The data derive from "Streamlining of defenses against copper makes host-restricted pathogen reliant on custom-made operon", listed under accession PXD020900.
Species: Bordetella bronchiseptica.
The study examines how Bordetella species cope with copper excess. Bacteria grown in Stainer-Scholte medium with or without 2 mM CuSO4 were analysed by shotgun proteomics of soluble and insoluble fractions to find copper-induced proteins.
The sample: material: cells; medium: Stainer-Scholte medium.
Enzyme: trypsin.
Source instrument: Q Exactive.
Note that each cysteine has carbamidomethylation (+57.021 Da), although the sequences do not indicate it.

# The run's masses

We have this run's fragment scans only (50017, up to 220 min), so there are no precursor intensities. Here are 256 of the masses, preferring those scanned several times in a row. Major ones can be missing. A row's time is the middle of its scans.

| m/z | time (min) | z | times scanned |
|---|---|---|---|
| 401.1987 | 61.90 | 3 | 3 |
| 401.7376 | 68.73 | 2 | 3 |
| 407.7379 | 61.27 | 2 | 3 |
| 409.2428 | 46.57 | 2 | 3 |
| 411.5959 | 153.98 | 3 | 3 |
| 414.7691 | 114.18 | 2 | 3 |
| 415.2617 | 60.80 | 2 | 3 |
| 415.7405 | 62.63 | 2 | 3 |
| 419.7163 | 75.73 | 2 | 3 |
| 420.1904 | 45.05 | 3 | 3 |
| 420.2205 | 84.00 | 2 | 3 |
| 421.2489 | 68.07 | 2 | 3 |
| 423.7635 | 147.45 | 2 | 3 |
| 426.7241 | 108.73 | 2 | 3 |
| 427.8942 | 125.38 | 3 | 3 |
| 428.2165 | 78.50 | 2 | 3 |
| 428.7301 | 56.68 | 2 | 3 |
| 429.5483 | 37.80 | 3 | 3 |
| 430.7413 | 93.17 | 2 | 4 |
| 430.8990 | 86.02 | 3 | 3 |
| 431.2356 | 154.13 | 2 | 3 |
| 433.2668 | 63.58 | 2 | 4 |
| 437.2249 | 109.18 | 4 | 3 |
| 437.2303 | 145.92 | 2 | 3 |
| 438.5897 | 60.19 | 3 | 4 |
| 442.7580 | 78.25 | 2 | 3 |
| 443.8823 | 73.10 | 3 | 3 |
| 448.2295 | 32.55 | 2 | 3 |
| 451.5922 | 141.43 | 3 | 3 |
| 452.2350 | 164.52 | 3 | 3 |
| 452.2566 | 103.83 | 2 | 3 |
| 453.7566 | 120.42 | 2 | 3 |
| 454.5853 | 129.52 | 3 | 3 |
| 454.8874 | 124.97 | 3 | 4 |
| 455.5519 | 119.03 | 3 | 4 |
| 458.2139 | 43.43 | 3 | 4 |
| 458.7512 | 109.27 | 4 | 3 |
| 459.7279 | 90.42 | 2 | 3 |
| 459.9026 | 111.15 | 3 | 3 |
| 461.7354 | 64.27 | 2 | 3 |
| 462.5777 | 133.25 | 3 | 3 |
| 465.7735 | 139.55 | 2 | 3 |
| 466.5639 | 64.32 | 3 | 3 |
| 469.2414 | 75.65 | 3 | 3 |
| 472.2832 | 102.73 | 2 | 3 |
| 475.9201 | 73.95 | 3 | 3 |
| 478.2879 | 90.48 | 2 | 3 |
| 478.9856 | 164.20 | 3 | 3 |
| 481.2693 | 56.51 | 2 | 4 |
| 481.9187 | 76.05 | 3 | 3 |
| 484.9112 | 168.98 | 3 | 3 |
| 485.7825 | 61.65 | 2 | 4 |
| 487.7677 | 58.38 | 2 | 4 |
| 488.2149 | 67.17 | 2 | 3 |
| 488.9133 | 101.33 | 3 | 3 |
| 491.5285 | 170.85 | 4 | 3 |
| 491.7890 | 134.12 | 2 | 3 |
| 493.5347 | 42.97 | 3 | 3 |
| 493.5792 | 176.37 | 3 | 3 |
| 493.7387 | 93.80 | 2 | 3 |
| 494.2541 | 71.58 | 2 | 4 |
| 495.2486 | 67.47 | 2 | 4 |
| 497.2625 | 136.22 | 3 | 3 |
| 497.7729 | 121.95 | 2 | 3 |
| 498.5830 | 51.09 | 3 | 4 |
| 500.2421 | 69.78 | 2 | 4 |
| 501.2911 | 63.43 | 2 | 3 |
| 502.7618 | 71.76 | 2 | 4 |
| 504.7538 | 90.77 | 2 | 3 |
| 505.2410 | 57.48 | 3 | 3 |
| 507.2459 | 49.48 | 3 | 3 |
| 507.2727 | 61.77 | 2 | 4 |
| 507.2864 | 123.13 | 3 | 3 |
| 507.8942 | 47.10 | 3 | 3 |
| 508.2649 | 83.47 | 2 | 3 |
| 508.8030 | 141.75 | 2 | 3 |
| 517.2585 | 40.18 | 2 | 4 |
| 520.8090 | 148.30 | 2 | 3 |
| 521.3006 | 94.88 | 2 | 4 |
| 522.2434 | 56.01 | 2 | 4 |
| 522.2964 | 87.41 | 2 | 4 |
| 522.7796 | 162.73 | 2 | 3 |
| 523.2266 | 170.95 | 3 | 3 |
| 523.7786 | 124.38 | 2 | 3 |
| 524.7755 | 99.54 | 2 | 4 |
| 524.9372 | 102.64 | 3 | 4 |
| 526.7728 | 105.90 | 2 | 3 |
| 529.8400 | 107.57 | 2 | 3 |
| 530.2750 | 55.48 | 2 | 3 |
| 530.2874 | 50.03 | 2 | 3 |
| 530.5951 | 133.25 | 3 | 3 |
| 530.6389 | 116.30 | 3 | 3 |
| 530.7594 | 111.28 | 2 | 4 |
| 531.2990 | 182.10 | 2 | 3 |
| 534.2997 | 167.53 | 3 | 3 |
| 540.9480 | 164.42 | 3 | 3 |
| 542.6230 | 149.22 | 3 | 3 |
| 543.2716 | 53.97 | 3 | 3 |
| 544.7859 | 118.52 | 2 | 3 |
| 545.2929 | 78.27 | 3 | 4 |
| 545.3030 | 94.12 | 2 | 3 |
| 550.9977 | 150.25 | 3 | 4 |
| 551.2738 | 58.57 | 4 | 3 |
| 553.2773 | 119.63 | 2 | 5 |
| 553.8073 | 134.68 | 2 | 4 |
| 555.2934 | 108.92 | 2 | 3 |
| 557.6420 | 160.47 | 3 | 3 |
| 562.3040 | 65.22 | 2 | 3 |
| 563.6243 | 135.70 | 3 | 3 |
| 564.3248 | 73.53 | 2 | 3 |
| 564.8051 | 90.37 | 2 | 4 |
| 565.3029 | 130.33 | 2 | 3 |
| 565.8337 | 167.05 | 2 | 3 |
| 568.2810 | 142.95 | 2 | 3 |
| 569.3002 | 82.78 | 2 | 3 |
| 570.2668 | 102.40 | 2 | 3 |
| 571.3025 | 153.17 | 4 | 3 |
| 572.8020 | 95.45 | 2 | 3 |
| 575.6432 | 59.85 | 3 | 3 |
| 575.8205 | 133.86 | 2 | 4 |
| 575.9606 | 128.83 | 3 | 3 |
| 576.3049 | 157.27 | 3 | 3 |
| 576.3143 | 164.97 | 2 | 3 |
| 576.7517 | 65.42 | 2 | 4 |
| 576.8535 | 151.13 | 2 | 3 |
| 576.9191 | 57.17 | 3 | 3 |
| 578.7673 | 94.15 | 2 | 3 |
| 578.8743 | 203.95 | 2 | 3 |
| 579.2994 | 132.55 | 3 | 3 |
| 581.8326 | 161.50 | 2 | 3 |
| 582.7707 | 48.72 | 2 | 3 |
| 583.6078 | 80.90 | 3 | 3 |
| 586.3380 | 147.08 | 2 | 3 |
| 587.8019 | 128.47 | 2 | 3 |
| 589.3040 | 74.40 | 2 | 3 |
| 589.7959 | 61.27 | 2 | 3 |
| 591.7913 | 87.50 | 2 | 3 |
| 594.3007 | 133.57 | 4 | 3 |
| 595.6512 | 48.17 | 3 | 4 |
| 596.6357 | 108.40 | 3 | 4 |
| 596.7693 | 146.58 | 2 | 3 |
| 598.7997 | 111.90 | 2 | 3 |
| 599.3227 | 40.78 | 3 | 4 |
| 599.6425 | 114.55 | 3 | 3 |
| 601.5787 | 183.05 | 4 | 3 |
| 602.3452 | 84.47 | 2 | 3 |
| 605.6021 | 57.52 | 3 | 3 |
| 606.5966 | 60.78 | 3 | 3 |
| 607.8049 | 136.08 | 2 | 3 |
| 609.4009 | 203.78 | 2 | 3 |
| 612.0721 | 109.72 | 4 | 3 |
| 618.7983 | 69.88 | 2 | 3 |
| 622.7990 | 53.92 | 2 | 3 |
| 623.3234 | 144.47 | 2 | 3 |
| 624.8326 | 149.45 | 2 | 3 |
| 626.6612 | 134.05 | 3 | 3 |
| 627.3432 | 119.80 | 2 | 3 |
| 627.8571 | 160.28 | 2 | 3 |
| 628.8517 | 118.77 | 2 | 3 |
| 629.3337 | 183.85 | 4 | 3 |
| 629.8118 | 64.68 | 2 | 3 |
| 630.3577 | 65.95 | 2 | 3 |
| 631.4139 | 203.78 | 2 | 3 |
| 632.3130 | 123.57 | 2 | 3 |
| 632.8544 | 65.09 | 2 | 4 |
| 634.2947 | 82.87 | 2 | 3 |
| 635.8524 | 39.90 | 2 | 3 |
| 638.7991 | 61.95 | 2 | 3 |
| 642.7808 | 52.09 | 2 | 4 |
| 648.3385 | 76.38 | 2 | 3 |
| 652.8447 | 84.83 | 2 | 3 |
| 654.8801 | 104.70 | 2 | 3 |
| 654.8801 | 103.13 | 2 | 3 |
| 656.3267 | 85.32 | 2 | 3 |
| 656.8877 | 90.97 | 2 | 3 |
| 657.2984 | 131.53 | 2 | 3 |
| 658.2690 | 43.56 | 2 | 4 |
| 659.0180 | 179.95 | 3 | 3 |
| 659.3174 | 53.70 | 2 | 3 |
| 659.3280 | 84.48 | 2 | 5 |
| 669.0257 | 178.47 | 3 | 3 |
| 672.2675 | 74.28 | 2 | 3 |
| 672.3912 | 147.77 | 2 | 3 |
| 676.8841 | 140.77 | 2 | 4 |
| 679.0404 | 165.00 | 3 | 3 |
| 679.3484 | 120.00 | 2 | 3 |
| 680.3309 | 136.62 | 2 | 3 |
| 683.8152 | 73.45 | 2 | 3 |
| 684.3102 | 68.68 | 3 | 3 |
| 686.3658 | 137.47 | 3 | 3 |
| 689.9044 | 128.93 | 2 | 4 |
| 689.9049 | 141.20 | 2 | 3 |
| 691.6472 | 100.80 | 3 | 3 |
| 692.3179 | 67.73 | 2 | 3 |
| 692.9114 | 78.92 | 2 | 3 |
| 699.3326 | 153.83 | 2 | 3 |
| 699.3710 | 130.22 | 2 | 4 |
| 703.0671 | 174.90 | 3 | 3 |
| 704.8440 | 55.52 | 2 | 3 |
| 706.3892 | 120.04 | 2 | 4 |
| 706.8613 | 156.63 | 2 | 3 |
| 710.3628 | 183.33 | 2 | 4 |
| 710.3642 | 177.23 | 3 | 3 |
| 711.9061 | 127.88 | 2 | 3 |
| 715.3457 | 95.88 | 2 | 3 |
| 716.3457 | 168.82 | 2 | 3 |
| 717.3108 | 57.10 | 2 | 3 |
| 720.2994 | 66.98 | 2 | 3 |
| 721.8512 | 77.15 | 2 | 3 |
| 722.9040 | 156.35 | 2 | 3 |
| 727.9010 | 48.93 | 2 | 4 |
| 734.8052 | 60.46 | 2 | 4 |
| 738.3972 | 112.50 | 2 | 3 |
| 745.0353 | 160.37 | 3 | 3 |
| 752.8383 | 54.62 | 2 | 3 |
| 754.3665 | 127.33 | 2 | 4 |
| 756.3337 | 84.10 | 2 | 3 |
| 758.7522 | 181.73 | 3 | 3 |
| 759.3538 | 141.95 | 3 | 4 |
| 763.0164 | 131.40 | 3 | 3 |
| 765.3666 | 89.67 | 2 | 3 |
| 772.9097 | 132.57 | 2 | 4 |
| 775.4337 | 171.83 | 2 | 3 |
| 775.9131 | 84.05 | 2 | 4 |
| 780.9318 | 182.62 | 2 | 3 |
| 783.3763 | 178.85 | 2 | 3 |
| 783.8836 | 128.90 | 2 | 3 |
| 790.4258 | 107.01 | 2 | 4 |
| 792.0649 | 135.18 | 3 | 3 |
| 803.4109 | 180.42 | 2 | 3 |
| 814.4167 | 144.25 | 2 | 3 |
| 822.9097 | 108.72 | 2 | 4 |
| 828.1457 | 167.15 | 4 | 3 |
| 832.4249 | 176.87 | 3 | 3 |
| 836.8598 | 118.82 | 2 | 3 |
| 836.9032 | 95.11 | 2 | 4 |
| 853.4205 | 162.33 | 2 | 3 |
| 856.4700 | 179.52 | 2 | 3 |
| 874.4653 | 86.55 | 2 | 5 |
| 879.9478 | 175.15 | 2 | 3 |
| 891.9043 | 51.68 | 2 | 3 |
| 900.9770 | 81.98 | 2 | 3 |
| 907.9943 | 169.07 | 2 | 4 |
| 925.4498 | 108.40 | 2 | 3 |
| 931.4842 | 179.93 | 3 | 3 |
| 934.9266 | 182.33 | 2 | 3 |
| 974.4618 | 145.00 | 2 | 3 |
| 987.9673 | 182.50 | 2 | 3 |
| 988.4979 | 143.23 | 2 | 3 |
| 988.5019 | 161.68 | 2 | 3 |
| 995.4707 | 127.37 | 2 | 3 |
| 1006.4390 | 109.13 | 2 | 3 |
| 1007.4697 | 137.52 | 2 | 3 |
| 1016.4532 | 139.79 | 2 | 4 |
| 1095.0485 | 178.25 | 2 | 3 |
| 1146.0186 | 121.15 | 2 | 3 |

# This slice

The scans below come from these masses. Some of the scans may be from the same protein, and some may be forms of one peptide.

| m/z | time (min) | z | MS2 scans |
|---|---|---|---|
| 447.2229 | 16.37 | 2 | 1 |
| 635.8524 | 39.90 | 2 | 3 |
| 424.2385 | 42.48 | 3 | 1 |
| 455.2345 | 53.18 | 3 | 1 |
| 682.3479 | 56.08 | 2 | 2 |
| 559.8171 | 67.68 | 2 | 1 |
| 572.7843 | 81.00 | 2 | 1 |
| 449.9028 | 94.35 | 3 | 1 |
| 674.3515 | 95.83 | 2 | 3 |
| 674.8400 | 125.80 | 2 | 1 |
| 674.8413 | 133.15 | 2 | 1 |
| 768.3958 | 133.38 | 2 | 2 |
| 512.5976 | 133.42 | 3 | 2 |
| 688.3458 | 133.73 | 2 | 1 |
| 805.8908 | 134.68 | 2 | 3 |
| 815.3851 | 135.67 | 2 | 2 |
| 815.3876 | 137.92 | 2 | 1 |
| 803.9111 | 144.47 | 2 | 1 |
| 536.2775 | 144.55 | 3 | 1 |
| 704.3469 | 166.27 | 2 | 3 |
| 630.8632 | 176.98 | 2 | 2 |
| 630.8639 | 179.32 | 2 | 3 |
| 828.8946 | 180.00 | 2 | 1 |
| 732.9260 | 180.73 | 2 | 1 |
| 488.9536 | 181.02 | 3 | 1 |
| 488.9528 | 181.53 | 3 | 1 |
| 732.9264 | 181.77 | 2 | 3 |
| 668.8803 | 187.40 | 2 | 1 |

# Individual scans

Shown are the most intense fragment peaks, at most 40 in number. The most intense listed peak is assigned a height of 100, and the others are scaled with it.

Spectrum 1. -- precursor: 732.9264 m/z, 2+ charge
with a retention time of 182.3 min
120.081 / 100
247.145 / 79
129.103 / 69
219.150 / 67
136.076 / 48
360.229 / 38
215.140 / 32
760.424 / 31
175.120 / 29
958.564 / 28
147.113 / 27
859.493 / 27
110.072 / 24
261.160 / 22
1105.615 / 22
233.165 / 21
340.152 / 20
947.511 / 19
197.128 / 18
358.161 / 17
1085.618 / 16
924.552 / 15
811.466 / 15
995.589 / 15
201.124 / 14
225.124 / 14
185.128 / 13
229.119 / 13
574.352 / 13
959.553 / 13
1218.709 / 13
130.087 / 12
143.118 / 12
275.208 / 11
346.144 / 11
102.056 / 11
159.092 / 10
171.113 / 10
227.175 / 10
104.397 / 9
Best hit: FVLFVVGEGIEKK
Conf.: 99%
Alternative assignments: none
Annotated peaks: [(102.056, "Imm-E"), (120.081, "Imm-F"), (129.103, "y1-H2O"), (130.087, "y1-NH3"), (143.118, "int GI-CO"), (147.113, "y1"), (171.113, "int GI"), (219.150, "a2"), (233.165, "int LF-CO"), (247.145, "b2"), (261.160, "int LF"), (275.208, "y2"), (360.229, "b3"), (574.352, "y5"), (760.424, "y7"), (859.493, "y8"), (958.564, "y9"), (1105.615, "y10"), (1218.709, "y11")]

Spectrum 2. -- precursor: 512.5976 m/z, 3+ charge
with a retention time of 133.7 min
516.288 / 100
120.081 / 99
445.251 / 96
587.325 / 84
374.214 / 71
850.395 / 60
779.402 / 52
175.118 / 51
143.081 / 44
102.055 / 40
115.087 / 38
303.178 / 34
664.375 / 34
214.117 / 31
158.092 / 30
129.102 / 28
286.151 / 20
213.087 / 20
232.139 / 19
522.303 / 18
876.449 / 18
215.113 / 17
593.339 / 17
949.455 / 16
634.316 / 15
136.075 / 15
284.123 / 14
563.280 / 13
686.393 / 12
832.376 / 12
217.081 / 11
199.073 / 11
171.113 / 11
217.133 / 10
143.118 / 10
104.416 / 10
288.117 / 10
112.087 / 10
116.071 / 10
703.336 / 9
Best hit: KTADFASEVAAAAAGR
Conf.: 99%
Alternative assignments: none
Annotated peaks: [(102.055, "Imm-E"), (112.087, "Imm-R-NH3"), (115.087, "int AA-CO"), (120.081, "Imm-F"), (143.081, "int AA"), (143.118, "int VA-CO"), (158.092, "y1-NH3"), (171.113, "int VA"), (175.118, "y1"), (199.073, "int SE-H2O"), (214.117, "int AAA"), (215.113, "y2-NH3"), (217.081, "int SE"), (232.139, "y2"), (286.151, "y3-NH3"), (288.117, "int TAD"), (303.178, "y3"), (374.214, "y4"), (445.251, "y5"), (516.288, "y6"), (563.280, "b5"), (587.325, "y7"), (634.316, "b6"), (686.393, "y8"), (703.336, "b7-H2O"), (832.376, "b8-H2O"), (850.395, "b8"), (949.455, "b9")]

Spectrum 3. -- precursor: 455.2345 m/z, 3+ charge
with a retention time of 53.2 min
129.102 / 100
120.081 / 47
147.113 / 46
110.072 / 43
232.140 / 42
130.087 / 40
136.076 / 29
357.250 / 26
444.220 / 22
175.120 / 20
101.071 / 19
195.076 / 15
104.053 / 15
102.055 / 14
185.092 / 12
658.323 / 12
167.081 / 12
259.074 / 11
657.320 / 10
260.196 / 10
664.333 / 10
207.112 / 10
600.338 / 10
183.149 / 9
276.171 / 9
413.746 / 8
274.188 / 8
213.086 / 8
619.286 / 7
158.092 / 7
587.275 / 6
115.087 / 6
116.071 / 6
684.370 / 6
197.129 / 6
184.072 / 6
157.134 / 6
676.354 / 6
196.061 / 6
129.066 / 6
Best hit: NDKQTIEQM[Oxidation]LK
Conf.: 90%
Alternative assignments: none
Annotated peaks: [(101.071, "Imm-Q"), (102.055, "Imm-E"), (104.053, "Imm-M"), (129.102, "y1-H2O"), (130.087, "y1-NH3"), (147.113, "y1"), (260.196, "y2"), (587.275, "b5"), (600.338, "y5-CH4SO"), (664.333, "y5")]

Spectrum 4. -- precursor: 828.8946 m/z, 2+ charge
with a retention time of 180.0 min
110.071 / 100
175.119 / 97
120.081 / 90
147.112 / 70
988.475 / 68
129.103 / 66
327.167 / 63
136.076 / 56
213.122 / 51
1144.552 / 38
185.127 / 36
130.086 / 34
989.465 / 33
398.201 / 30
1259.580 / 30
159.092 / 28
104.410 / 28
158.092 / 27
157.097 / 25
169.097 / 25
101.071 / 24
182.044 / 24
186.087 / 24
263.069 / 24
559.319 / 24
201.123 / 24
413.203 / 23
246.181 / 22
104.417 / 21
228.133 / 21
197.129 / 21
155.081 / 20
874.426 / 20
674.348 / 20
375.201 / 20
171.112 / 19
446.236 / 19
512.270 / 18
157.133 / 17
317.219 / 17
Best hit: [Formyl]-ALNADGVNAEDIAAER
Conf.: 85%
Alternative assignments: none
Annotated peaks: [(158.092, "y1-NH3"), (175.119, "y1"), (185.127, "a2"), (213.122, "b2"), (327.167, "b3"), (375.201, "y3"), (398.201, "b4"), (446.236, "y4"), (559.319, "y5"), (674.348, "y6"), (874.426, "y8"), (988.475, "y9"), (1144.552, "y11"), (1259.580, "y12")]

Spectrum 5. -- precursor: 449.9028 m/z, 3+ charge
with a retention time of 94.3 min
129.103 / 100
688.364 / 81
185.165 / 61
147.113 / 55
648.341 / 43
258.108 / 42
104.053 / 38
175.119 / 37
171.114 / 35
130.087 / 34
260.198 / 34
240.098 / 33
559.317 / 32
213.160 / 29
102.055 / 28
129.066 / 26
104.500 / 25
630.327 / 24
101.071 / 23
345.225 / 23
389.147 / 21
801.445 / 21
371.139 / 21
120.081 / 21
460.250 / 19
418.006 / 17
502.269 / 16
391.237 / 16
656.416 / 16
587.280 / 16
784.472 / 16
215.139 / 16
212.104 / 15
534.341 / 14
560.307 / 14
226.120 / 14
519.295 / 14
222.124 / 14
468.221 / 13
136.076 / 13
Against scan 3, the neutral mass is about 16.00 Da lighter. The peaks in common include that scan's b5, y1 and y2. Moved by the same mass: scan 3's y5 to 648.341.
Best hit: NDKQTIEQMLK
Conf.: 99%
Alternative assignments: none
Annotated peaks: [(101.071, "Imm-Q"), (102.055, "Imm-E"), (104.053, "Imm-M"), (129.103, "y1-H2O"), (130.087, "y1-NH3"), (147.113, "y1"), (260.198, "y2"), (371.139, "int EQM-H2O"), (389.147, "int EQM"), (391.237, "y3"), (468.221, "b4-H2O"), (502.269, "y4-NH3"), (519.295, "y4"), (587.280, "b5"), (630.327, "y5-H2O"), (648.341, "y5")]
Probable co-eluting peptide: VLEVDVAR/2 at m/z 450.76, with y1 175.119, b2 213.160, y3 345.225, y4 460.250, y5 559.317, y6 688.364, y7 801.445

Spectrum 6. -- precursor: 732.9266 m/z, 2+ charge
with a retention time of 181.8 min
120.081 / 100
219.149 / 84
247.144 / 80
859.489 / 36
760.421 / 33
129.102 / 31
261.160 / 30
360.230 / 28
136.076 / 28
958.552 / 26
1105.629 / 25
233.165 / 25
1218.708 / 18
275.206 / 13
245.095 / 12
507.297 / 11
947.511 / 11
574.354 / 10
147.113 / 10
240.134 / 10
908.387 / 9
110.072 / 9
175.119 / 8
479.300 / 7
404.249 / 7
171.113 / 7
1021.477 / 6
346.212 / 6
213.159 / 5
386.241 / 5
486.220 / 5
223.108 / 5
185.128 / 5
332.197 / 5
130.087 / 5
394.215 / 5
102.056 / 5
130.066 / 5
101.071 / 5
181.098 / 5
Same precursor as scan 1. Recurring here: that scan's y1, y2, y5, y7, y8, y9, y10 and y11.
Best hit: FVLFVVGEGIEKK
Conf.: 99%
Alternative assignments: none
Annotated peaks: [(102.056, "Imm-E"), (120.081, "Imm-F"), (129.102, "y1-H2O"), (130.087, "y1-NH3"), (147.113, "y1"), (171.113, "int GI"), (213.159, "int VL"), (219.149, "a2"), (233.165, "int LF-CO"), (247.144, "b2"), (261.160, "int LF"), (275.206, "y2"), (346.212, "int FVV"), (360.230, "b3"), (386.241, "y3-H2O"), (404.249, "y3"), (479.300, "a4"), (507.297, "b4"), (574.354, "y5"), (760.421, "y7"), (859.489, "y8"), (958.552, "y9"), (1105.629, "y10"), (1218.708, "y11")]

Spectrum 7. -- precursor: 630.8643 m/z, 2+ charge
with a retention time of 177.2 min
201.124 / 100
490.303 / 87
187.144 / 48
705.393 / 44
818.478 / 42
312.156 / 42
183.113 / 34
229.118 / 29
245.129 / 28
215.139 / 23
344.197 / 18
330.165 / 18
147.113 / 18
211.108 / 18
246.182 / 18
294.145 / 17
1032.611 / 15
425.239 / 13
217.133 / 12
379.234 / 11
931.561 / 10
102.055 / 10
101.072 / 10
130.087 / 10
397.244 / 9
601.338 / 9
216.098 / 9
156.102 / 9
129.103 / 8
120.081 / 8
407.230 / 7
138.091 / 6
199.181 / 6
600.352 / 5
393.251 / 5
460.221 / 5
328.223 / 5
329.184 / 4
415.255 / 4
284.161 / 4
Best hit: EVTLLSQPFVK
Conf.: 99%
Alternative assignments: none
Annotated peaks: [(101.072, "Imm-Q"), (102.055, "a1"), (120.081, "Imm-F"), (129.103, "y1-H2O"), (130.087, "y1-NH3"), (147.113, "y1"), (187.144, "int TL-CO"), (201.124, "a2"), (211.108, "b2-H2O"), (215.139, "int TL"), (216.098, "int SQ"), (217.133, "int PF-CO"), (229.118, "b2"), (245.129, "int PF"), (246.182, "y2"), (312.156, "b3-H2O"), (328.223, "int TLL"), (329.184, "int LSQ"), (330.165, "b3"), (344.197, "y6-H2O²⁺"), (393.251, "y3"), (415.255, "int TLLS"), (425.239, "b4-H2O"), (460.221, "int SQPF"), (490.303, "y4"), (601.338, "y5-NH3"), (705.393, "y6"), (818.478, "y7"), (931.561, "y8"), (1032.611, "y9")]

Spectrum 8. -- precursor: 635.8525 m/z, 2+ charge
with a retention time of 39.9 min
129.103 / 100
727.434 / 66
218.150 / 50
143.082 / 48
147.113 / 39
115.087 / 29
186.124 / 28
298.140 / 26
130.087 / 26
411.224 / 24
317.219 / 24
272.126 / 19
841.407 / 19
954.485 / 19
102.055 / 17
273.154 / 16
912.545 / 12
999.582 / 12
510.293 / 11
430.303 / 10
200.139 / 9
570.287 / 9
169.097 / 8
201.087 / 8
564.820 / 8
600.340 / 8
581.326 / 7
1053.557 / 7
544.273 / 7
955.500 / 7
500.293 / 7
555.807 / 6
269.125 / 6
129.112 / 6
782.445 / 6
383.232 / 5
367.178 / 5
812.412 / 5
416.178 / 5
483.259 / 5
Best hit: AAESGKPAEIVAK
Conf.: 99%
Alternative assignments: none
Annotated peaks: [(102.055, "Imm-E"), (115.087, "a2"), (129.103, "y1-H2O"), (130.087, "y1-NH3"), (143.082, "b2"), (147.113, "y1"), (169.097, "int PA"), (186.124, "int GK"), (200.139, "y2-H2O"), (201.087, "int AE"), (218.150, "y2"), (272.126, "b3"), (273.154, "int SGK"), (298.140, "int PAE"), (317.219, "y3"), (411.224, "int PAEI"), (416.178, "b5"), (430.303, "y4"), (500.293, "y10²⁺"), (510.293, "int PAEIV"), (544.273, "b6"), (555.807, "y11-H2O²⁺"), (564.820, "y11²⁺"), (581.326, "int PAEIVA"), (600.340, "y12²⁺"), (727.434, "y7"), (841.407, "b9"), (912.545, "y9"), (954.485, "b10"), (999.582, "y10"), (1053.557, "b11")]

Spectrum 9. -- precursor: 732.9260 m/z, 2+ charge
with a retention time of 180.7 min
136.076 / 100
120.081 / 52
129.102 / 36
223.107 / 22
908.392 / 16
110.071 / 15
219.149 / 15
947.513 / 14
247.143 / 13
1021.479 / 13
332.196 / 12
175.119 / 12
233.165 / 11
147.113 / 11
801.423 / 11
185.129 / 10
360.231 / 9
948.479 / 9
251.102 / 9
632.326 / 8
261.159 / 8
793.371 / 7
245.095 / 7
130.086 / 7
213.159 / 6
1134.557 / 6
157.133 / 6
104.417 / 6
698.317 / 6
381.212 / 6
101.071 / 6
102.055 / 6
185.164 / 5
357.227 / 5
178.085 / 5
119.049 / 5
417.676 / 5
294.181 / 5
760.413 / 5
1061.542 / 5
Best hit: not identified

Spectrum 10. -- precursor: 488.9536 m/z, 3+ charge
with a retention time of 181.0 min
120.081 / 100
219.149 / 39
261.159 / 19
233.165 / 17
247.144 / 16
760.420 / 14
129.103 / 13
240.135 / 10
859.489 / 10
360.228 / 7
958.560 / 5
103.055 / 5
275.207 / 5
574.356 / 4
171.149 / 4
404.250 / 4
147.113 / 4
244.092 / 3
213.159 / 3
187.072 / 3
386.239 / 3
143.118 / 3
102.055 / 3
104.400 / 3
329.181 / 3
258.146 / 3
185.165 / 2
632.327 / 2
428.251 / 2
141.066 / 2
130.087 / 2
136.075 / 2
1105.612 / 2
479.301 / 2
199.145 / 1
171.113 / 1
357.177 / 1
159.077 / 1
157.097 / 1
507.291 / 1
Same neutral mass as scan 6, at another charge. Recurring here: scan 6's b4, y1, y2, y3, y5, y7, y8 and y9.
Best hit: FVLFVVGEGIEKK
Conf.: 99%
Alternative assignments: none
Annotated peaks: [(102.055, "Imm-E"), (120.081, "Imm-F"), (129.103, "y1-H2O"), (130.087, "y1-NH3"), (143.118, "int GI-CO"), (147.113, "y1"), (157.097, "int VG"), (159.077, "int GE-CO"), (171.113, "int GI"), (171.149, "int VV-CO"), (185.165, "int VL-CO"), (187.072, "int GE"), (199.145, "int VV"), (213.159, "int VL"), (219.149, "a2"), (233.165, "int LF-CO"), (240.135, "int EK-H2O"), (244.092, "int GEG"), (247.144, "b2"), (258.146, "int EK"), (261.159, "int LF"), (275.207, "y2"), (357.177, "int GEGI"), (360.228, "b3"), (386.239, "y3-H2O"), (404.250, "y3"), (428.251, "int GIEK"), (479.301, "a4"), (507.291, "b4"), (574.356, "y5"), (760.420, "y7"), (859.489, "y8"), (958.560, "y9")]

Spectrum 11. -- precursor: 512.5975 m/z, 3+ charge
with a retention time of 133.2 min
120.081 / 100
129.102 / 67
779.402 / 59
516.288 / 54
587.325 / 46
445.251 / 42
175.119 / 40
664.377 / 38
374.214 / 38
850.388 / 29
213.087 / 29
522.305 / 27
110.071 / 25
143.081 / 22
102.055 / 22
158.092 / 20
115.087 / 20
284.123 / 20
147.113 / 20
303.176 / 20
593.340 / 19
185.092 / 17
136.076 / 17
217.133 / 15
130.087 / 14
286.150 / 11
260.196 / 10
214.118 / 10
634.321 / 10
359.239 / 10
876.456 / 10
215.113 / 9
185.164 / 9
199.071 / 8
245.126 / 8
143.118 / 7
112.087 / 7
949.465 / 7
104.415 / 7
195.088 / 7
The same precursor as scan 2. Shared peaks include scan 2's b8, b9, y1, y3, y4, y5, y6 and y7.
Best hit: KTADFASEVAAAAAGR
Conf.: 99%
Alternative assignments: none
Annotated peaks: [(102.055, "Imm-E"), (112.087, "Imm-R-NH3"), (115.087, "int AA-CO"), (120.081, "Imm-F"), (143.081, "int AA"), (158.092, "y1-NH3"), (175.119, "y1"), (214.118, "int AAA"), (215.113, "y2-NH3"), (286.150, "y3-NH3"), (303.176, "y3"), (374.214, "y4"), (445.251, "y5"), (516.288, "y6"), (587.325, "y7"), (634.321, "b6"), (850.388, "b8"), (949.465, "b9")]

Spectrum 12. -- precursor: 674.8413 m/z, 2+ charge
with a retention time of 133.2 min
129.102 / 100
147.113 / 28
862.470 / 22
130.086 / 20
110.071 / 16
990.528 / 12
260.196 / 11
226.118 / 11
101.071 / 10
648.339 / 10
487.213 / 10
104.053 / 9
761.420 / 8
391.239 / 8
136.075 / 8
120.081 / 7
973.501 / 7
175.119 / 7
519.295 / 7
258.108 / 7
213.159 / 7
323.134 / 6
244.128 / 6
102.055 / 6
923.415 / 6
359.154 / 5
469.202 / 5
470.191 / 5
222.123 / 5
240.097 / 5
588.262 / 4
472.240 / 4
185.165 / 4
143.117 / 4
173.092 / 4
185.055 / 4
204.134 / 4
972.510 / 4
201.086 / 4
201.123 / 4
Against scan 5, the neutral mass is about 0.98 Da heavier. Recurring here: that scan's y1, y2, y3, y4 and y5. Moved by the same mass: that scan's b5 to 588.262.
Best hit: N[Deamidated]DKQTIEQMLK
Conf.: 98%
Alternative assignments: none
Annotated peaks: [(101.071, "Imm-Q"), (102.055, "Imm-E"), (104.053, "Imm-M"), (129.102, "y1-H2O"), (130.086, "y1-NH3"), (147.113, "y1"), (240.097, "int EQ-H2O"), (244.128, "int DK"), (258.108, "int EQ"), (260.196, "y2"), (359.154, "b3"), (391.239, "y3"), (469.202, "b4-H2O"), (470.191, "b4-NH3"), (472.240, "int QTIE"), (487.213, "b4"), (519.295, "y4"), (588.262, "b5"), (648.339, "y5"), (761.420, "y6"), (862.470, "y7"), (972.510, "y8-H2O"), (973.501, "y8-NH3"), (990.528, "y8")]

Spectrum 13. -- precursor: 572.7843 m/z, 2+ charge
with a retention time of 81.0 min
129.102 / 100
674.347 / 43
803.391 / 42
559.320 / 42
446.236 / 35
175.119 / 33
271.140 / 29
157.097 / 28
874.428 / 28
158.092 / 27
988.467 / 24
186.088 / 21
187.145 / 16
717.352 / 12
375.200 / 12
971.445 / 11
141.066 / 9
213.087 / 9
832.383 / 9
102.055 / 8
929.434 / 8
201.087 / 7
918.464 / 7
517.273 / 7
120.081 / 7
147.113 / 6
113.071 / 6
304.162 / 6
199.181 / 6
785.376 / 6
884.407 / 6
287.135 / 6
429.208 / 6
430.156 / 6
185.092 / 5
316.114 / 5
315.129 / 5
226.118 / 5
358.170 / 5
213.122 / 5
Compared with scan 4, the neutral mass is about 512.22 Da lighter. Shared peaks include scan 4's y1, y3, y4, y5, y6, y8 and y9.
Best hit: GVNAEDIAAER
Conf.: 99%
Alternative assignments: none
Annotated peaks: [(102.055, "Imm-E"), (129.102, "a2"), (157.097, "b2"), (158.092, "y1-NH3"), (175.119, "y1"), (186.088, "int NA"), (201.087, "int AE"), (271.140, "b3"), (287.135, "y2-NH3"), (304.162, "y2"), (315.129, "int NAE"), (316.114, "int AED"), (358.170, "y3-NH3"), (375.200, "y3"), (429.208, "y4-NH3"), (430.156, "int NAED"), (446.236, "y4"), (559.320, "y5"), (674.347, "y6"), (785.376, "y7-H2O"), (803.391, "y7"), (874.428, "y8"), (971.445, "y9-NH3"), (988.467, "y9")]

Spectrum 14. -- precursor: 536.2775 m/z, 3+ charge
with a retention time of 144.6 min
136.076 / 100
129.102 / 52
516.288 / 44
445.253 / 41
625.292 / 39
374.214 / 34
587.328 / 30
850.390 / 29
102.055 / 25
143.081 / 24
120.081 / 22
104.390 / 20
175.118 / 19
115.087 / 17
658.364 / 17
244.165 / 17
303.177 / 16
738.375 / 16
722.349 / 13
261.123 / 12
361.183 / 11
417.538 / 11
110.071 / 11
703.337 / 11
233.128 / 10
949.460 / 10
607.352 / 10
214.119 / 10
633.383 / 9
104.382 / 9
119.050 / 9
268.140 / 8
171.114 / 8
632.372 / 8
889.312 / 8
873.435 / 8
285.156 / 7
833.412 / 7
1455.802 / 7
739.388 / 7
Against scan 2, this peptide measures about 71.04 Da heavier. Shared peaks include scan 2's b8 and b9. Shifted by that mass: that scan's y2 to 303.177 (y3 here), y3 to 374.214 (y4 here), y4 to 445.253 (y5 here), y5 to 516.288 (y6 here), y6 to 587.328 (y7 here).
Best hit: KTADFASEVAAAAAGRA
Conf.: 99%
Alternative assignments: none
Annotated peaks: [(102.055, "Imm-E"), (120.081, "Imm-F"), (214.119, "int AAA"), (285.156, "int AAAA"), (303.177, "y3"), (361.183, "b7²⁺"), (374.214, "y4"), (445.253, "y5"), (516.288, "y6"), (587.328, "y7"), (658.364, "y8"), (703.337, "b7-H2O"), (850.390, "b8"), (949.460, "b9")]

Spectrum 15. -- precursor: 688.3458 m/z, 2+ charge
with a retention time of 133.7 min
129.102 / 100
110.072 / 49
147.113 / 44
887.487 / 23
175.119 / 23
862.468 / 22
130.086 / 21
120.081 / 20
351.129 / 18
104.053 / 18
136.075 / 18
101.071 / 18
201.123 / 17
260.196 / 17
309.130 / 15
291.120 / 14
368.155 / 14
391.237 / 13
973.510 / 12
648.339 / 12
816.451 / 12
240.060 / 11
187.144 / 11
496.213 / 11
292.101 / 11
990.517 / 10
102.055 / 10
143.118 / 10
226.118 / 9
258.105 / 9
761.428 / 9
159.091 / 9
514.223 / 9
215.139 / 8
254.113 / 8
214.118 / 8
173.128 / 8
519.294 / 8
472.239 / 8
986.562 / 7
Relative to scan 5, this peptide measures about 27.99 Da heavier. Recurring here: scan 5's y1, y2, y3, y4 and y5.
Best hit: [Formyl]-NDKQTIEQMLK
Conf.: 90%
Alternative assignments: none
Annotated peaks: [(101.071, "Imm-Q"), (102.055, "Imm-E"), (104.053, "Imm-M"), (129.102, "y1-H2O"), (130.086, "y1-NH3"), (147.113, "y1"), (240.060, "b2-H2O"), (260.196, "y2"), (368.155, "b3-H2O"), (391.237, "y3"), (472.239, "int QTIE"), (496.213, "b4-H2O"), (514.223, "b4"), (519.294, "y4"), (648.339, "y5"), (761.428, "y6"), (862.468, "y7"), (990.517, "y8")]

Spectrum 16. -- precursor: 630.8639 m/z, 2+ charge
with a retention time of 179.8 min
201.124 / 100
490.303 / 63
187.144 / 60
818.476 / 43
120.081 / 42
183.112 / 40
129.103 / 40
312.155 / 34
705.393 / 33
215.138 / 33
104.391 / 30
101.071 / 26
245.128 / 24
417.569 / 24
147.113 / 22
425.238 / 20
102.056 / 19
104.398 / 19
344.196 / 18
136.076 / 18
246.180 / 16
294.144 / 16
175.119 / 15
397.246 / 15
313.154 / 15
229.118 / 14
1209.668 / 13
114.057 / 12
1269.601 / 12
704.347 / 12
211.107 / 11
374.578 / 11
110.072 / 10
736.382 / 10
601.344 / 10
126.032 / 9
The same precursor as scan 7, but 3 min later. The peaks in common include scan 7's b2, y1, y2, y4, y6 and y7.
Best hit: EVTLLSQPFVK
Conf.: 99%
Alternative assignments: none
Annotated peaks: [(101.071, "Imm-Q"), (102.056, "a1"), (120.081, "Imm-F"), (129.103, "y1-H2O"), (147.113, "y1"), (187.144, "int TL-CO"), (201.124, "a2"), (211.107, "b2-H2O"), (215.138, "int TL"), (229.118, "b2"), (245.128, "int PF"), (246.180, "y2"), (312.155, "b3-H2O"), (344.196, "y6-H2O²⁺"), (425.238, "b4-H2O"), (490.303, "y4"), (705.393, "y6"), (818.476, "y7")]

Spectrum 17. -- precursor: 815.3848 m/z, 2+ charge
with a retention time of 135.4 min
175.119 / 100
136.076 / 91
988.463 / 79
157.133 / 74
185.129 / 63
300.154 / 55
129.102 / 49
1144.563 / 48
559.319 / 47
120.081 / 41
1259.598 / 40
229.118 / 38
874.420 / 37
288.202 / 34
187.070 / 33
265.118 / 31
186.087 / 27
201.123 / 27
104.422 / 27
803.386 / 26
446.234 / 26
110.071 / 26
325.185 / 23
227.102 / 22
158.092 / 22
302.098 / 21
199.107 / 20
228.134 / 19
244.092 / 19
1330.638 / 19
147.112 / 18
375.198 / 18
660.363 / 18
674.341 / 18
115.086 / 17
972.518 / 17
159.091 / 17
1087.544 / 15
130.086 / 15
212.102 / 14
Against scan 4, the neutral mass is about 27.02 Da lighter. Recurring here: that scan's y3, y4, y5, y6, y8, y9, y11 and y12. Shifted by that mass: that scan's b3 to 300.154.
Best hit: ALN[Deamidated]ADGVNAEDIAAER
Conf.: 99%
Alternative assignments: none
Annotated peaks: [(157.133, "a2"), (158.092, "y1-NH3"), (175.119, "y1"), (185.129, "b2"), (186.087, "int NA"), (187.070, "int N[Deamidated]A"), (201.123, "int LN[Deamidated]-CO"), (229.118, "int LN[Deamidated]"), (244.092, "int ADG"), (300.154, "b3"), (302.098, "int N[Deamidated]AD"), (375.198, "y3"), (446.234, "y4"), (559.319, "y5"), (674.341, "y6"), (803.386, "y7"), (874.420, "y8"), (988.463, "y9"), (1087.544, "y10"), (1144.563, "y11"), (1259.598, "y12"), (1330.638, "y13")]

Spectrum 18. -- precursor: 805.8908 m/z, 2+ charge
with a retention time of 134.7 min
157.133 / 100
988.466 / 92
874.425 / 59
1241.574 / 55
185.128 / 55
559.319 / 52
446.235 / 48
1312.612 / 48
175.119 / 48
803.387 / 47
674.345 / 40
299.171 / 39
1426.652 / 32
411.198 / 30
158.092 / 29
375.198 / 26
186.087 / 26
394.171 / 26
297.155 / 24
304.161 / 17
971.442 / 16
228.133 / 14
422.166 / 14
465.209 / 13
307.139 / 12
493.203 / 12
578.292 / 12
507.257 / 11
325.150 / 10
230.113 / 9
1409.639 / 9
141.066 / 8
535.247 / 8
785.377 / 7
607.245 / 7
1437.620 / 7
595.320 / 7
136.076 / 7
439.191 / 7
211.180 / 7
Compared with scan 17, the neutral mass is about 18.99 Da lighter. Recurring here: scan 17's y1, y3, y4, y5, y6, y7, y8 and y9.
Best hit: ALNAD[Dehydrated]GVNAEDIAAER
Conf.: 85%
Alternative assignments: none
Annotated peaks: [(157.133, "a2"), (158.092, "y1-NH3"), (175.119, "y1"), (185.128, "b2"), (186.087, "int NA"), (228.133, "int LN"), (299.171, "b3"), (304.161, "y2"), (325.150, "int AD[Dehydrated]GV"), (375.198, "y3"), (446.235, "y4"), (559.319, "y5"), (674.345, "y6"), (785.377, "y7-H2O"), (803.387, "y7"), (874.425, "y8"), (971.442, "y9-NH3"), (988.466, "y9"), (1241.574, "y12"), (1312.612, "y13"), (1426.652, "y14")]

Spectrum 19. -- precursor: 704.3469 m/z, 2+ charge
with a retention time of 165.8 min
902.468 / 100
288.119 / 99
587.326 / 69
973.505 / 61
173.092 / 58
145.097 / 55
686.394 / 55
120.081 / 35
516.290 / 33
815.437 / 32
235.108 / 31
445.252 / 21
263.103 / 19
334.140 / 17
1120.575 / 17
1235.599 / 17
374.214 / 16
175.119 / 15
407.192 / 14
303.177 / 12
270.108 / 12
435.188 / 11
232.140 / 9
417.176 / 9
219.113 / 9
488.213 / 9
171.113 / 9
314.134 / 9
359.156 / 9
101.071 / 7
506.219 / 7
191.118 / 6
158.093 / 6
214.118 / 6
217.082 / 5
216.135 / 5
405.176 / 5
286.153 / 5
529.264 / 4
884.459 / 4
Relative to scan 11, the neutral mass is about 128.09 Da lighter. The peaks in common include scan 11's y1, y3, y4, y5, y6 and y7. Shifted by that mass: scan 11's b6 to 506.219 (b5 here).
Best hit: TADFASEVAAAAAGR
Conf.: 99%
Alternative assignments: none
Annotated peaks: [(120.081, "Imm-F"), (145.097, "a2"), (158.093, "y1-NH3"), (171.113, "int VA"), (173.092, "b2"), (175.119, "y1"), (191.118, "int FA-CO"), (214.118, "int AAA"), (217.082, "int SE"), (219.113, "int FA"), (232.140, "y2"), (235.108, "int DF-CO"), (263.103, "int DF"), (270.108, "b3-H2O"), (286.153, "y3-NH3"), (288.119, "b3"), (303.177, "y3"), (334.140, "int ADF"), (374.214, "y4"), (405.176, "int ADFA"), (407.192, "a4"), (417.176, "b4-H2O"), (435.188, "b4"), (445.252, "y5"), (488.213, "b5-H2O"), (506.219, "b5"), (516.290, "y6"), (587.326, "y7"), (686.394, "y8"), (815.437, "y9"), (884.459, "y10-H2O"), (902.468, "y10"), (973.505, "y11"), (1120.575, "y12"), (1235.599, "y13")]

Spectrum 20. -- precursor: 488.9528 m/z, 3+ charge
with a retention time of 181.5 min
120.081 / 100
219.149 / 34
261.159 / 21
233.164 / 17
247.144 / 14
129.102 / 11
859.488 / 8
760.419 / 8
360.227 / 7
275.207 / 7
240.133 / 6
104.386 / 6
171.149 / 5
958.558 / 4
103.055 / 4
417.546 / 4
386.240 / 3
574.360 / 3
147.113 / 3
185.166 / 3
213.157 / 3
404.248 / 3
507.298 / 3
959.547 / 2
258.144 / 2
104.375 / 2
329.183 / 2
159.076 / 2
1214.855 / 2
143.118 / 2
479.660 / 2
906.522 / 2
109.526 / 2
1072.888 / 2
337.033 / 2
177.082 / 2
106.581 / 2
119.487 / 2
Same neutral mass as scan 1, at another charge. Shared peaks include that scan's b2, b3, y1, y2, y5, y7, y8 and y9.
Best hit: FVLFVVGEGIEKK
Conf.: 99%
Alternative assignments: none
Annotated peaks: [(120.081, "Imm-F"), (129.102, "y1-H2O"), (147.113, "y1"), (185.166, "int VL-CO"), (213.157, "int VL"), (219.149, "a2"), (233.164, "int LF-CO"), (240.133, "int EK-H2O"), (247.144, "b2"), (258.144, "int EK"), (261.159, "int LF"), (275.207, "y2"), (360.227, "b3"), (386.240, "y3-H2O"), (404.248, "y3"), (507.298, "b4"), (574.360, "y5"), (760.419, "y7"), (859.488, "y8"), (958.558, "y9")]

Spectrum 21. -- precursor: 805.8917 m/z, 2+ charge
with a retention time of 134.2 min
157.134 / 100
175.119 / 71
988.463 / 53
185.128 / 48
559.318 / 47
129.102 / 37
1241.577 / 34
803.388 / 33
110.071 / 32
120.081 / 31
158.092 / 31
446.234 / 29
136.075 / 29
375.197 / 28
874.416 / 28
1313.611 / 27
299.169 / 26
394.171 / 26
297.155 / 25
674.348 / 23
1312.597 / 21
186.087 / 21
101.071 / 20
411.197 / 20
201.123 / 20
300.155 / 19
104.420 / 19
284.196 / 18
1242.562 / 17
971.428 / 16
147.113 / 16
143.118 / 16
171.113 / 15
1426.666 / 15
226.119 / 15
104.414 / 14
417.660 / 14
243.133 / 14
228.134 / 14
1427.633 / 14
The same precursor as scan 18. Shared peaks include scan 18's y5, y6, y7, y8, y9, y12, y13 and y14.
Best hit: ALNAD[Dehydrated]GVNAEDIAAER
Conf.: 85%
Alternative assignments: none
Annotated peaks: [(157.134, "a2"), (158.092, "y1-NH3"), (175.119, "y1"), (185.128, "b2"), (186.087, "int NA"), (228.134, "int LN"), (299.169, "b3"), (300.155, "int DIA"), (375.197, "y3"), (446.234, "y4"), (559.318, "y5"), (674.348, "y6"), (803.388, "y7"), (874.416, "y8"), (971.428, "y9-NH3"), (988.463, "y9"), (1241.577, "y12"), (1312.597, "y13"), (1313.611, "y13 isotope"), (1426.666, "y14")]

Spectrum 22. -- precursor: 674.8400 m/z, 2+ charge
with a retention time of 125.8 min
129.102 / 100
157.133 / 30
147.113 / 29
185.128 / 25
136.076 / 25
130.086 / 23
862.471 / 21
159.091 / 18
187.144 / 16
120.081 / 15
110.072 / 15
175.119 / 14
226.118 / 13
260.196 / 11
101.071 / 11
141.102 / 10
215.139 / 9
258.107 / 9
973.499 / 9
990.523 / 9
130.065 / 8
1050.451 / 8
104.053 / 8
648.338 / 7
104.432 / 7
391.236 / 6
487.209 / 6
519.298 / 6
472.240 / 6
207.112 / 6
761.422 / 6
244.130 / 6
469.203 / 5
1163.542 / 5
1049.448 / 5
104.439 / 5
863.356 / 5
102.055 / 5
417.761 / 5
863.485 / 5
The same precursor as scan 12, but 7 min earlier. Shared peaks include that scan's y1, y2, y3, y4, y5, y6, y7 and y8.
Best hit: N[Deamidated]DKQTIEQMLK
Conf.: 95%
Alternative assignments: none
Annotated peaks: [(101.071, "Imm-Q"), (102.055, "Imm-E"), (104.053, "Imm-M"), (129.102, "y1-H2O"), (130.086, "y1-NH3"), (147.113, "y1"), (260.196, "y2"), (391.236, "y3"), (469.203, "b4-H2O"), (472.240, "int QTIE"), (487.209, "b4"), (519.298, "y4"), (648.338, "y5"), (761.422, "y6"), (862.471, "y7"), (973.499, "y8-NH3"), (990.523, "y8")]

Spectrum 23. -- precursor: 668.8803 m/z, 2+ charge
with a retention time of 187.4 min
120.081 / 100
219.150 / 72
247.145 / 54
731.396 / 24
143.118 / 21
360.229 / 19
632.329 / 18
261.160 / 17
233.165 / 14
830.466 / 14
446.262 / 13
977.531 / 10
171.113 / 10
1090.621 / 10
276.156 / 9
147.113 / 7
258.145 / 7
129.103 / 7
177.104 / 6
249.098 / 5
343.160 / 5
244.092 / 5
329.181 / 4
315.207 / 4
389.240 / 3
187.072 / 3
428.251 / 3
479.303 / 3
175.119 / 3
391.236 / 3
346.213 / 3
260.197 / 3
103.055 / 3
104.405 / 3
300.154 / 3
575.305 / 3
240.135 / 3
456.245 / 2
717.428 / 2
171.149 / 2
Relative to scan 20, the neutral mass is about 128.09 Da lighter. Recurring here: scan 20's b2, b3 and y1. Shifted by that mass: scan 20's y3 to 276.156 (y2 here), y5 to 446.262 (y4 here), y7 to 632.329 (y6 here), y8 to 731.396 (y7 here), y9 to 830.466 (y8 here).
Best hit: FVLFVVGEGIEK
Conf.: 99%
Alternative assignments: none
Annotated peaks: [(120.081, "Imm-F"), (129.103, "y1-H2O"), (143.118, "int GI-CO"), (147.113, "y1"), (171.113, "int GI"), (187.072, "int GE"), (219.150, "a2"), (233.165, "int LF-CO"), (244.092, "int GEG"), (247.145, "b2"), (258.145, "y2-H2O"), (261.160, "int LF"), (276.156, "y2"), (300.154, "int EGI"), (343.160, "int VGEG"), (346.213, "int FVV"), (360.229, "b3"), (389.240, "y3"), (428.251, "y4-H2O"), (446.262, "y4"), (575.305, "y5"), (632.329, "y6"), (731.396, "y7"), (830.466, "y8"), (977.531, "y9"), (1090.621, "y10")]

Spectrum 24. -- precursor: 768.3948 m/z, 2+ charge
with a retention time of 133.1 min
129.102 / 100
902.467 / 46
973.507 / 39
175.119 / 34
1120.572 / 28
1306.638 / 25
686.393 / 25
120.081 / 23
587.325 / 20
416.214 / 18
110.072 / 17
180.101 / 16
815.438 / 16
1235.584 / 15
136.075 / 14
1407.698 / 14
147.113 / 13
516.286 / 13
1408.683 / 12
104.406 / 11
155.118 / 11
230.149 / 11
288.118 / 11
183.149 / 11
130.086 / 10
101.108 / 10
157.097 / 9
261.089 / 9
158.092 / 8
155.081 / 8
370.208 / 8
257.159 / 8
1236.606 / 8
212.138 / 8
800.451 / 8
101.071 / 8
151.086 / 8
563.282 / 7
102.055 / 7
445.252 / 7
Same neutral mass as scan 2, at another charge. Shared peaks include that scan's b5, y1, y5, y6, y7 and y8.
Best hit: KTADFASEVAAAAAGR
Conf.: 99%
Alternative assignments: none
Annotated peaks: [(101.108, "a1"), (102.055, "Imm-E"), (120.081, "Imm-F"), (158.092, "y1-NH3"), (175.119, "y1"), (212.138, "b2-H2O"), (230.149, "b2"), (288.118, "int TAD"), (416.214, "b4"), (445.252, "y5"), (516.286, "y6"), (563.282, "b5"), (587.325, "y7"), (686.393, "y8"), (815.438, "y9"), (902.467, "y10"), (973.507, "y11"), (1120.572, "y12"), (1306.638, "y14")]

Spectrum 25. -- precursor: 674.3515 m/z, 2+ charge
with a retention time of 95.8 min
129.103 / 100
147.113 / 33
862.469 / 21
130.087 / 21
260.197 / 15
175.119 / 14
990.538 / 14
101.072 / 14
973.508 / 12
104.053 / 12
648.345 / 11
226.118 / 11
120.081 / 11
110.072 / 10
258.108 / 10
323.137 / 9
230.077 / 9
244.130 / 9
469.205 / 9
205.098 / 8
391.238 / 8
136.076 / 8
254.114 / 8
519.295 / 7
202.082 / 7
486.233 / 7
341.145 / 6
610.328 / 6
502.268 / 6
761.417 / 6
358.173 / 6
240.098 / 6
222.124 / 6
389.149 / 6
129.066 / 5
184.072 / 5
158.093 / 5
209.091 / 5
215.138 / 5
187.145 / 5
Same neutral mass as scan 5, in a different charge state. Shared peaks include that scan's y1, y2, y3, y4 and y5.
Best hit: NDKQTIEQMLK
Conf.: 99%
Alternative assignments: none
Annotated peaks: [(101.072, "Imm-Q"), (104.053, "Imm-M"), (129.103, "y1-H2O"), (130.087, "y1-NH3"), (147.113, "y1"), (187.145, "int TI-CO"), (202.082, "a2"), (215.138, "int TI"), (230.077, "b2"), (240.098, "int EQ-H2O"), (244.130, "int DK"), (258.108, "int EQ"), (260.197, "y2"), (341.145, "b3-NH3"), (358.173, "b3"), (389.149, "int EQM"), (391.238, "y3"), (469.205, "b4-NH3"), (486.233, "b4"), (502.268, "y4-NH3"), (519.295, "y4"), (648.345, "y5"), (761.417, "y6"), (862.469, "y7"), (973.508, "y8-NH3"), (990.538, "y8")]

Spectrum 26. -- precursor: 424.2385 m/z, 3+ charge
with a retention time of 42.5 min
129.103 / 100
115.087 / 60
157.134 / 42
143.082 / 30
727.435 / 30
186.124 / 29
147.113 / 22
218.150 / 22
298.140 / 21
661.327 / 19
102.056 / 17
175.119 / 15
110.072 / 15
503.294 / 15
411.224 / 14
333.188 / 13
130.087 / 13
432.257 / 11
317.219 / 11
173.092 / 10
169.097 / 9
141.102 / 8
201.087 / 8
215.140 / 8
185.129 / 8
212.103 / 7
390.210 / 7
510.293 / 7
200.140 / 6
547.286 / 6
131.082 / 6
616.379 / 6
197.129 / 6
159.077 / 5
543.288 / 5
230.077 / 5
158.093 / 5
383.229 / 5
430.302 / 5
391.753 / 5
The same neutral mass as scan 8, at another charge, but 3 min later. Recurring here: scan 8's b2, y1, y2, y3, y4 and y7.
Best hit: AAESGKPAEIVAK
Conf.: 99%
Alternative assignments: none
Annotated peaks: [(102.056, "Imm-E"), (115.087, "a2"), (129.103, "y1-H2O"), (130.087, "y1-NH3"), (143.082, "b2"), (147.113, "y1"), (200.140, "y2-H2O"), (218.150, "y2"), (298.140, "int PAE"), (317.219, "y3"), (411.224, "int PAEI"), (430.302, "y4"), (510.293, "int PAEIV"), (727.435, "y7")]
Probable co-eluting peptide: ALNDVASR/2 at m/z 423.23, with y1 175.119, b2 185.129, y3 333.188, y4 432.257, y5 547.286, y6 661.327

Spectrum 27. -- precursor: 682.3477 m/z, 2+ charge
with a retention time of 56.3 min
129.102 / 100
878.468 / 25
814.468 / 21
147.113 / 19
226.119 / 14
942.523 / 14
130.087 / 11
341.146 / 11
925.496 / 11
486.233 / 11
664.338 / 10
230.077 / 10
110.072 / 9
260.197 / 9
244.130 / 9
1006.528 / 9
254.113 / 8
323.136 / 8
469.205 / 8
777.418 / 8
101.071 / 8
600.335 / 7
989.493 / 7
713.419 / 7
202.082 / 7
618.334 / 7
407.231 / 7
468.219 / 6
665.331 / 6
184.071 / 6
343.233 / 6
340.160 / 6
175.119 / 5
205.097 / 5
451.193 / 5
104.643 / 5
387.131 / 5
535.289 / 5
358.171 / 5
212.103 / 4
The same neutral mass as scan 3, in a different charge state, but 3 min later. Recurring here: scan 3's y1, y2 and y5.
Best hit: NDKQTIEQM[Oxidation]LK
Conf.: 99%
Alternative assignments: none
Annotated peaks: [(101.071, "Imm-Q"), (129.102, "y1-H2O"), (130.087, "y1-NH3"), (147.113, "y1"), (202.082, "a2"), (230.077, "b2"), (260.197, "y2"), (340.160, "b3-H2O"), (341.146, "b3-NH3"), (343.233, "y3-CH4SO"), (358.171, "b3"), (407.231, "y3"), (468.219, "b4-H2O"), (469.205, "b4-NH3"), (486.233, "b4"), (535.289, "y4"), (600.335, "y5-CH4SO"), (664.338, "y5"), (713.419, "y6-CH4SO"), (777.418, "y6"), (814.468, "y7-CH4SO"), (878.468, "y7"), (942.523, "y8-CH4SO"), (989.493, "y8-NH3"), (1006.528, "y8")]

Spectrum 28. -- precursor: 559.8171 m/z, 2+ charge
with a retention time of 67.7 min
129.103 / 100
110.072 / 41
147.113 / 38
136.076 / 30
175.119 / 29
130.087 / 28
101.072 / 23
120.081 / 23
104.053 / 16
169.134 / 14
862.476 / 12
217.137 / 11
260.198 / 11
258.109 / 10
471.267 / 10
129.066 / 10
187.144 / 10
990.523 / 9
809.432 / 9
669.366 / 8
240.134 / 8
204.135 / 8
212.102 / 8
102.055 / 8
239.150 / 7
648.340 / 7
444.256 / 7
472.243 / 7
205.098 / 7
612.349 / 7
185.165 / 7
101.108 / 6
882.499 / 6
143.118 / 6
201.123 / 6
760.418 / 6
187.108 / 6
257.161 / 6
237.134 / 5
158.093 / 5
Relative to scan 5, the neutral mass is about 229.07 Da lighter. Recurring here: scan 5's y1, y2 and y5.
Best hit: KQTIEQMLK
Conf.: 99%
Alternative assignments: none
Annotated peaks: [(101.072, "Imm-Q"), (101.108, "a1"), (102.055, "Imm-E"), (104.053, "Imm-M"), (129.103, "y1-H2O"), (130.087, "y1-NH3"), (147.113, "y1"), (239.150, "b2-H2O"), (240.134, "b2-NH3"), (257.161, "b2"), (260.198, "y2"), (472.243, "int QTIE"), (648.340, "y5"), (862.476, "y7"), (990.523, "y8")]

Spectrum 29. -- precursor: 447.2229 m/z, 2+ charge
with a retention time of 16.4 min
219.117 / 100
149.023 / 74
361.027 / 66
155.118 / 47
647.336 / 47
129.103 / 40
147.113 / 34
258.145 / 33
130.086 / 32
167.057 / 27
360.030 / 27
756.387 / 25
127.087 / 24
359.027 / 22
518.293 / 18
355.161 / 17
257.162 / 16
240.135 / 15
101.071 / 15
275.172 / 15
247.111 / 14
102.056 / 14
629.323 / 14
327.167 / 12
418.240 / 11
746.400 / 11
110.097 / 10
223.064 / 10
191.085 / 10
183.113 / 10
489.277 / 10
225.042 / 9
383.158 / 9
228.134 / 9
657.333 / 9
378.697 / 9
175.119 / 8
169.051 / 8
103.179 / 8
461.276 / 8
Best hit: M[Oxidation]VEGSVQK
Conf.: 99%
Alternative assignments: none
Annotated peaks: [(101.071, "Imm-Q"), (102.056, "Imm-E"), (129.103, "y1-H2O"), (130.086, "y1-NH3"), (147.113, "y1"), (183.113, "b2-CH4SO"), (219.117, "a2"), (247.111, "b2"), (257.162, "y2-H2O"), (258.145, "y2-NH3"), (275.172, "y2"), (461.276, "y4"), (518.293, "y5"), (629.323, "y6-H2O"), (647.336, "y6"), (746.400, "y7")]

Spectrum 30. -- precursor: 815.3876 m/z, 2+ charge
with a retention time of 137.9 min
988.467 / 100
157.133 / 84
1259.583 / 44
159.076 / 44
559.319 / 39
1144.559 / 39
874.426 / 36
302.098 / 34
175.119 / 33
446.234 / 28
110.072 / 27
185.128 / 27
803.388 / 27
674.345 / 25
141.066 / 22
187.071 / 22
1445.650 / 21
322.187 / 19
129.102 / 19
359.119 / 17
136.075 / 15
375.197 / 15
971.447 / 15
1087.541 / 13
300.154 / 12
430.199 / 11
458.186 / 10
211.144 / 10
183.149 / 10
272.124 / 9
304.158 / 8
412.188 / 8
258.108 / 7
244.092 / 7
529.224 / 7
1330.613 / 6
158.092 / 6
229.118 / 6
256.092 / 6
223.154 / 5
The same precursor as scan 17, but 3 min later. Recurring here: that scan's y6, y7, y8, y9, y10, y11, y12 and y13.
Best hit: ALN[Deamidated]ADGVNAEDIAAER
Conf.: 99%
Alternative assignments: none
Annotated peaks: [(157.133, "a2"), (158.092, "y1-NH3"), (159.076, "int N[Deamidated]A-CO"), (175.119, "y1"), (185.128, "b2"), (187.071, "int N[Deamidated]A"), (229.118, "int LN[Deamidated]"), (244.092, "int ADG"), (272.124, "int DGV"), (300.154, "b3"), (302.098, "int N[Deamidated]AD"), (304.158, "y2"), (359.119, "int N[Deamidated]ADG"), (375.197, "y3"), (446.234, "y4"), (559.319, "y5"), (674.345, "y6"), (803.388, "y7"), (874.426, "y8"), (971.447, "y9-NH3"), (988.467, "y9"), (1087.541, "y10"), (1144.559, "y11"), (1259.583, "y12"), (1330.613, "y13"), (1445.650, "y14")]

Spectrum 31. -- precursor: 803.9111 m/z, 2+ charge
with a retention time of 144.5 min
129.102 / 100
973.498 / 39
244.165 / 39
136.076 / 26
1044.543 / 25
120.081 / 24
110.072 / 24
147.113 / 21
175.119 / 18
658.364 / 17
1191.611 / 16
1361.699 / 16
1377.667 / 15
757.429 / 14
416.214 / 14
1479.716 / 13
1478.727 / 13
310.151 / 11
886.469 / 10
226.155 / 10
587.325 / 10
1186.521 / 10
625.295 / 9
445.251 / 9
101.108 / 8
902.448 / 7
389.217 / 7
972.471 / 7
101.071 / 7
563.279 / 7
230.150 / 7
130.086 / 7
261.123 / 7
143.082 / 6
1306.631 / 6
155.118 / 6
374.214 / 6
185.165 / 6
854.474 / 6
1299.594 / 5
Same neutral mass as scan 14, at another charge and at about the same time. Shared peaks include that scan's y4, y5, y7 and y8.
Best hit: KTADFASEVAAAAAGRA
Conf.: 99%
Alternative assignments: none
Annotated peaks: [(101.108, "a1"), (120.081, "Imm-F"), (230.150, "b2"), (374.214, "y4"), (416.214, "b4"), (445.251, "y5"), (563.279, "b5"), (587.325, "y7"), (658.364, "y8"), (757.429, "y9"), (886.469, "y10"), (973.498, "y11"), (1044.543, "y12"), (1191.611, "y13"), (1306.631, "y14"), (1377.667, "y15"), (1478.727, "y16")]

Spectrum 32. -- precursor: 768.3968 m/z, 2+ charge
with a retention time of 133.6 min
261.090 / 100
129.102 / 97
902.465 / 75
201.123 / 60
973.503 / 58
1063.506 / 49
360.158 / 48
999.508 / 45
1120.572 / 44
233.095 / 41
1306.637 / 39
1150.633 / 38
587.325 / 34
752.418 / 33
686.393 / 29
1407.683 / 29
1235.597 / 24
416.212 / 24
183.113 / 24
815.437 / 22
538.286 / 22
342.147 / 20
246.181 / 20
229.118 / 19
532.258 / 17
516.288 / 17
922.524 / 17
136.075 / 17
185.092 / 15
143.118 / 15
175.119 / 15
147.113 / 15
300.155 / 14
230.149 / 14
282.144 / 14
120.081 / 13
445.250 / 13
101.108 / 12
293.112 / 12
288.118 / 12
The same precursor as scan 24. Shared peaks include that scan's y6, y7, y8, y9, y10, y11, y12 and y14.
Best hit: KTADFASEVAAAAAGR
Conf.: 99%
Alternative assignments: none
Annotated peaks: [(101.108, "a1"), (120.081, "Imm-F"), (175.119, "y1"), (230.149, "b2"), (282.144, "int EVA-H2O"), (288.118, "int TAD"), (300.155, "int EVA"), (416.212, "b4"), (445.250, "y5"), (516.288, "y6"), (587.325, "y7"), (686.393, "y8"), (815.437, "y9"), (902.465, "y10"), (973.503, "y11"), (1120.572, "y12"), (1235.597, "y13"), (1306.637, "y14"), (1407.683, "y15")]

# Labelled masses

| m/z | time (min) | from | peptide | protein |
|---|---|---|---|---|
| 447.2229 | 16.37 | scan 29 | M[Oxidation]VEGSVQK | tsf |
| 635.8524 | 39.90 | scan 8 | AAESGKPAEIVAK | tsf |
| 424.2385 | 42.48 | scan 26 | AAESGKPAEIVAK | tsf |
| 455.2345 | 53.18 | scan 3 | NDKQTIEQM[Oxidation]LK | tsf |
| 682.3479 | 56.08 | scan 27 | NDKQTIEQM[Oxidation]LK | tsf |
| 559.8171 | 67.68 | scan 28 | KQTIEQMLK | tsf |
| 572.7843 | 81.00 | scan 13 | GVNAEDIAAER | tsf |
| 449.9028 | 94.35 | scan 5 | NDKQTIEQMLK | tsf |
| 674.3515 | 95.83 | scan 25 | NDKQTIEQMLK | tsf |
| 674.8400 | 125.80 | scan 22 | N[Deamidated]DKQTIEQMLK | tsf |
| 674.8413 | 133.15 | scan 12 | N[Deamidated]DKQTIEQMLK | tsf |
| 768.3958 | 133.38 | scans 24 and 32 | KTADFASEVAAAAAGR | tsf |
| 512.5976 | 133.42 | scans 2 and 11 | KTADFASEVAAAAAGR | tsf |
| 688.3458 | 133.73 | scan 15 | [Formyl]-NDKQTIEQMLK | tsf |
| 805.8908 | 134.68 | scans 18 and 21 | ALNAD[Dehydrated]GVNAEDIAAER | tsf |
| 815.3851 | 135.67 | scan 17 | ALN[Deamidated]ADGVNAEDIAAER | tsf |
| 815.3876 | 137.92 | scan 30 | ALN[Deamidated]ADGVNAEDIAAER | tsf |
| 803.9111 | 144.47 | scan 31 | KTADFASEVAAAAAGRA | tsf |
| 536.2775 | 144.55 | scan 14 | KTADFASEVAAAAAGRA | tsf |
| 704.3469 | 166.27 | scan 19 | TADFASEVAAAAAGR | tsf |
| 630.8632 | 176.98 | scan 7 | EVTLLSQPFVK | tsf |
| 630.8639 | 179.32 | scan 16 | EVTLLSQPFVK | tsf |
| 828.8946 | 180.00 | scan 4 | [Formyl]-ALNADGVNAEDIAAER | tsf |
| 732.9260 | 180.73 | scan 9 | unknown | - |
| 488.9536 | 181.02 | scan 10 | FVLFVVGEGIEKK | tsf |
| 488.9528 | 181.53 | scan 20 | FVLFVVGEGIEKK | tsf |
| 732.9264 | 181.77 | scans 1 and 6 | FVLFVVGEGIEKK | tsf |
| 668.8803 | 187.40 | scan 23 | FVLFVVGEGIEK | tsf |

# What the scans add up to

- Scans 1, 2, 3, 4, 5, 6, 7, 8, 10, 11, 12, 13, 14, 15, 16, 17, 18, 19, 20, 21, 22, 23, 24, 25, 26, 27, 28, 29, 30, 31 and 32: 12 peptides of Elongation factor Ts (tsf, Q7WJ93). These scans cover residues 188-203, 210-230, 234-255 and 264-292 of its 292 residues.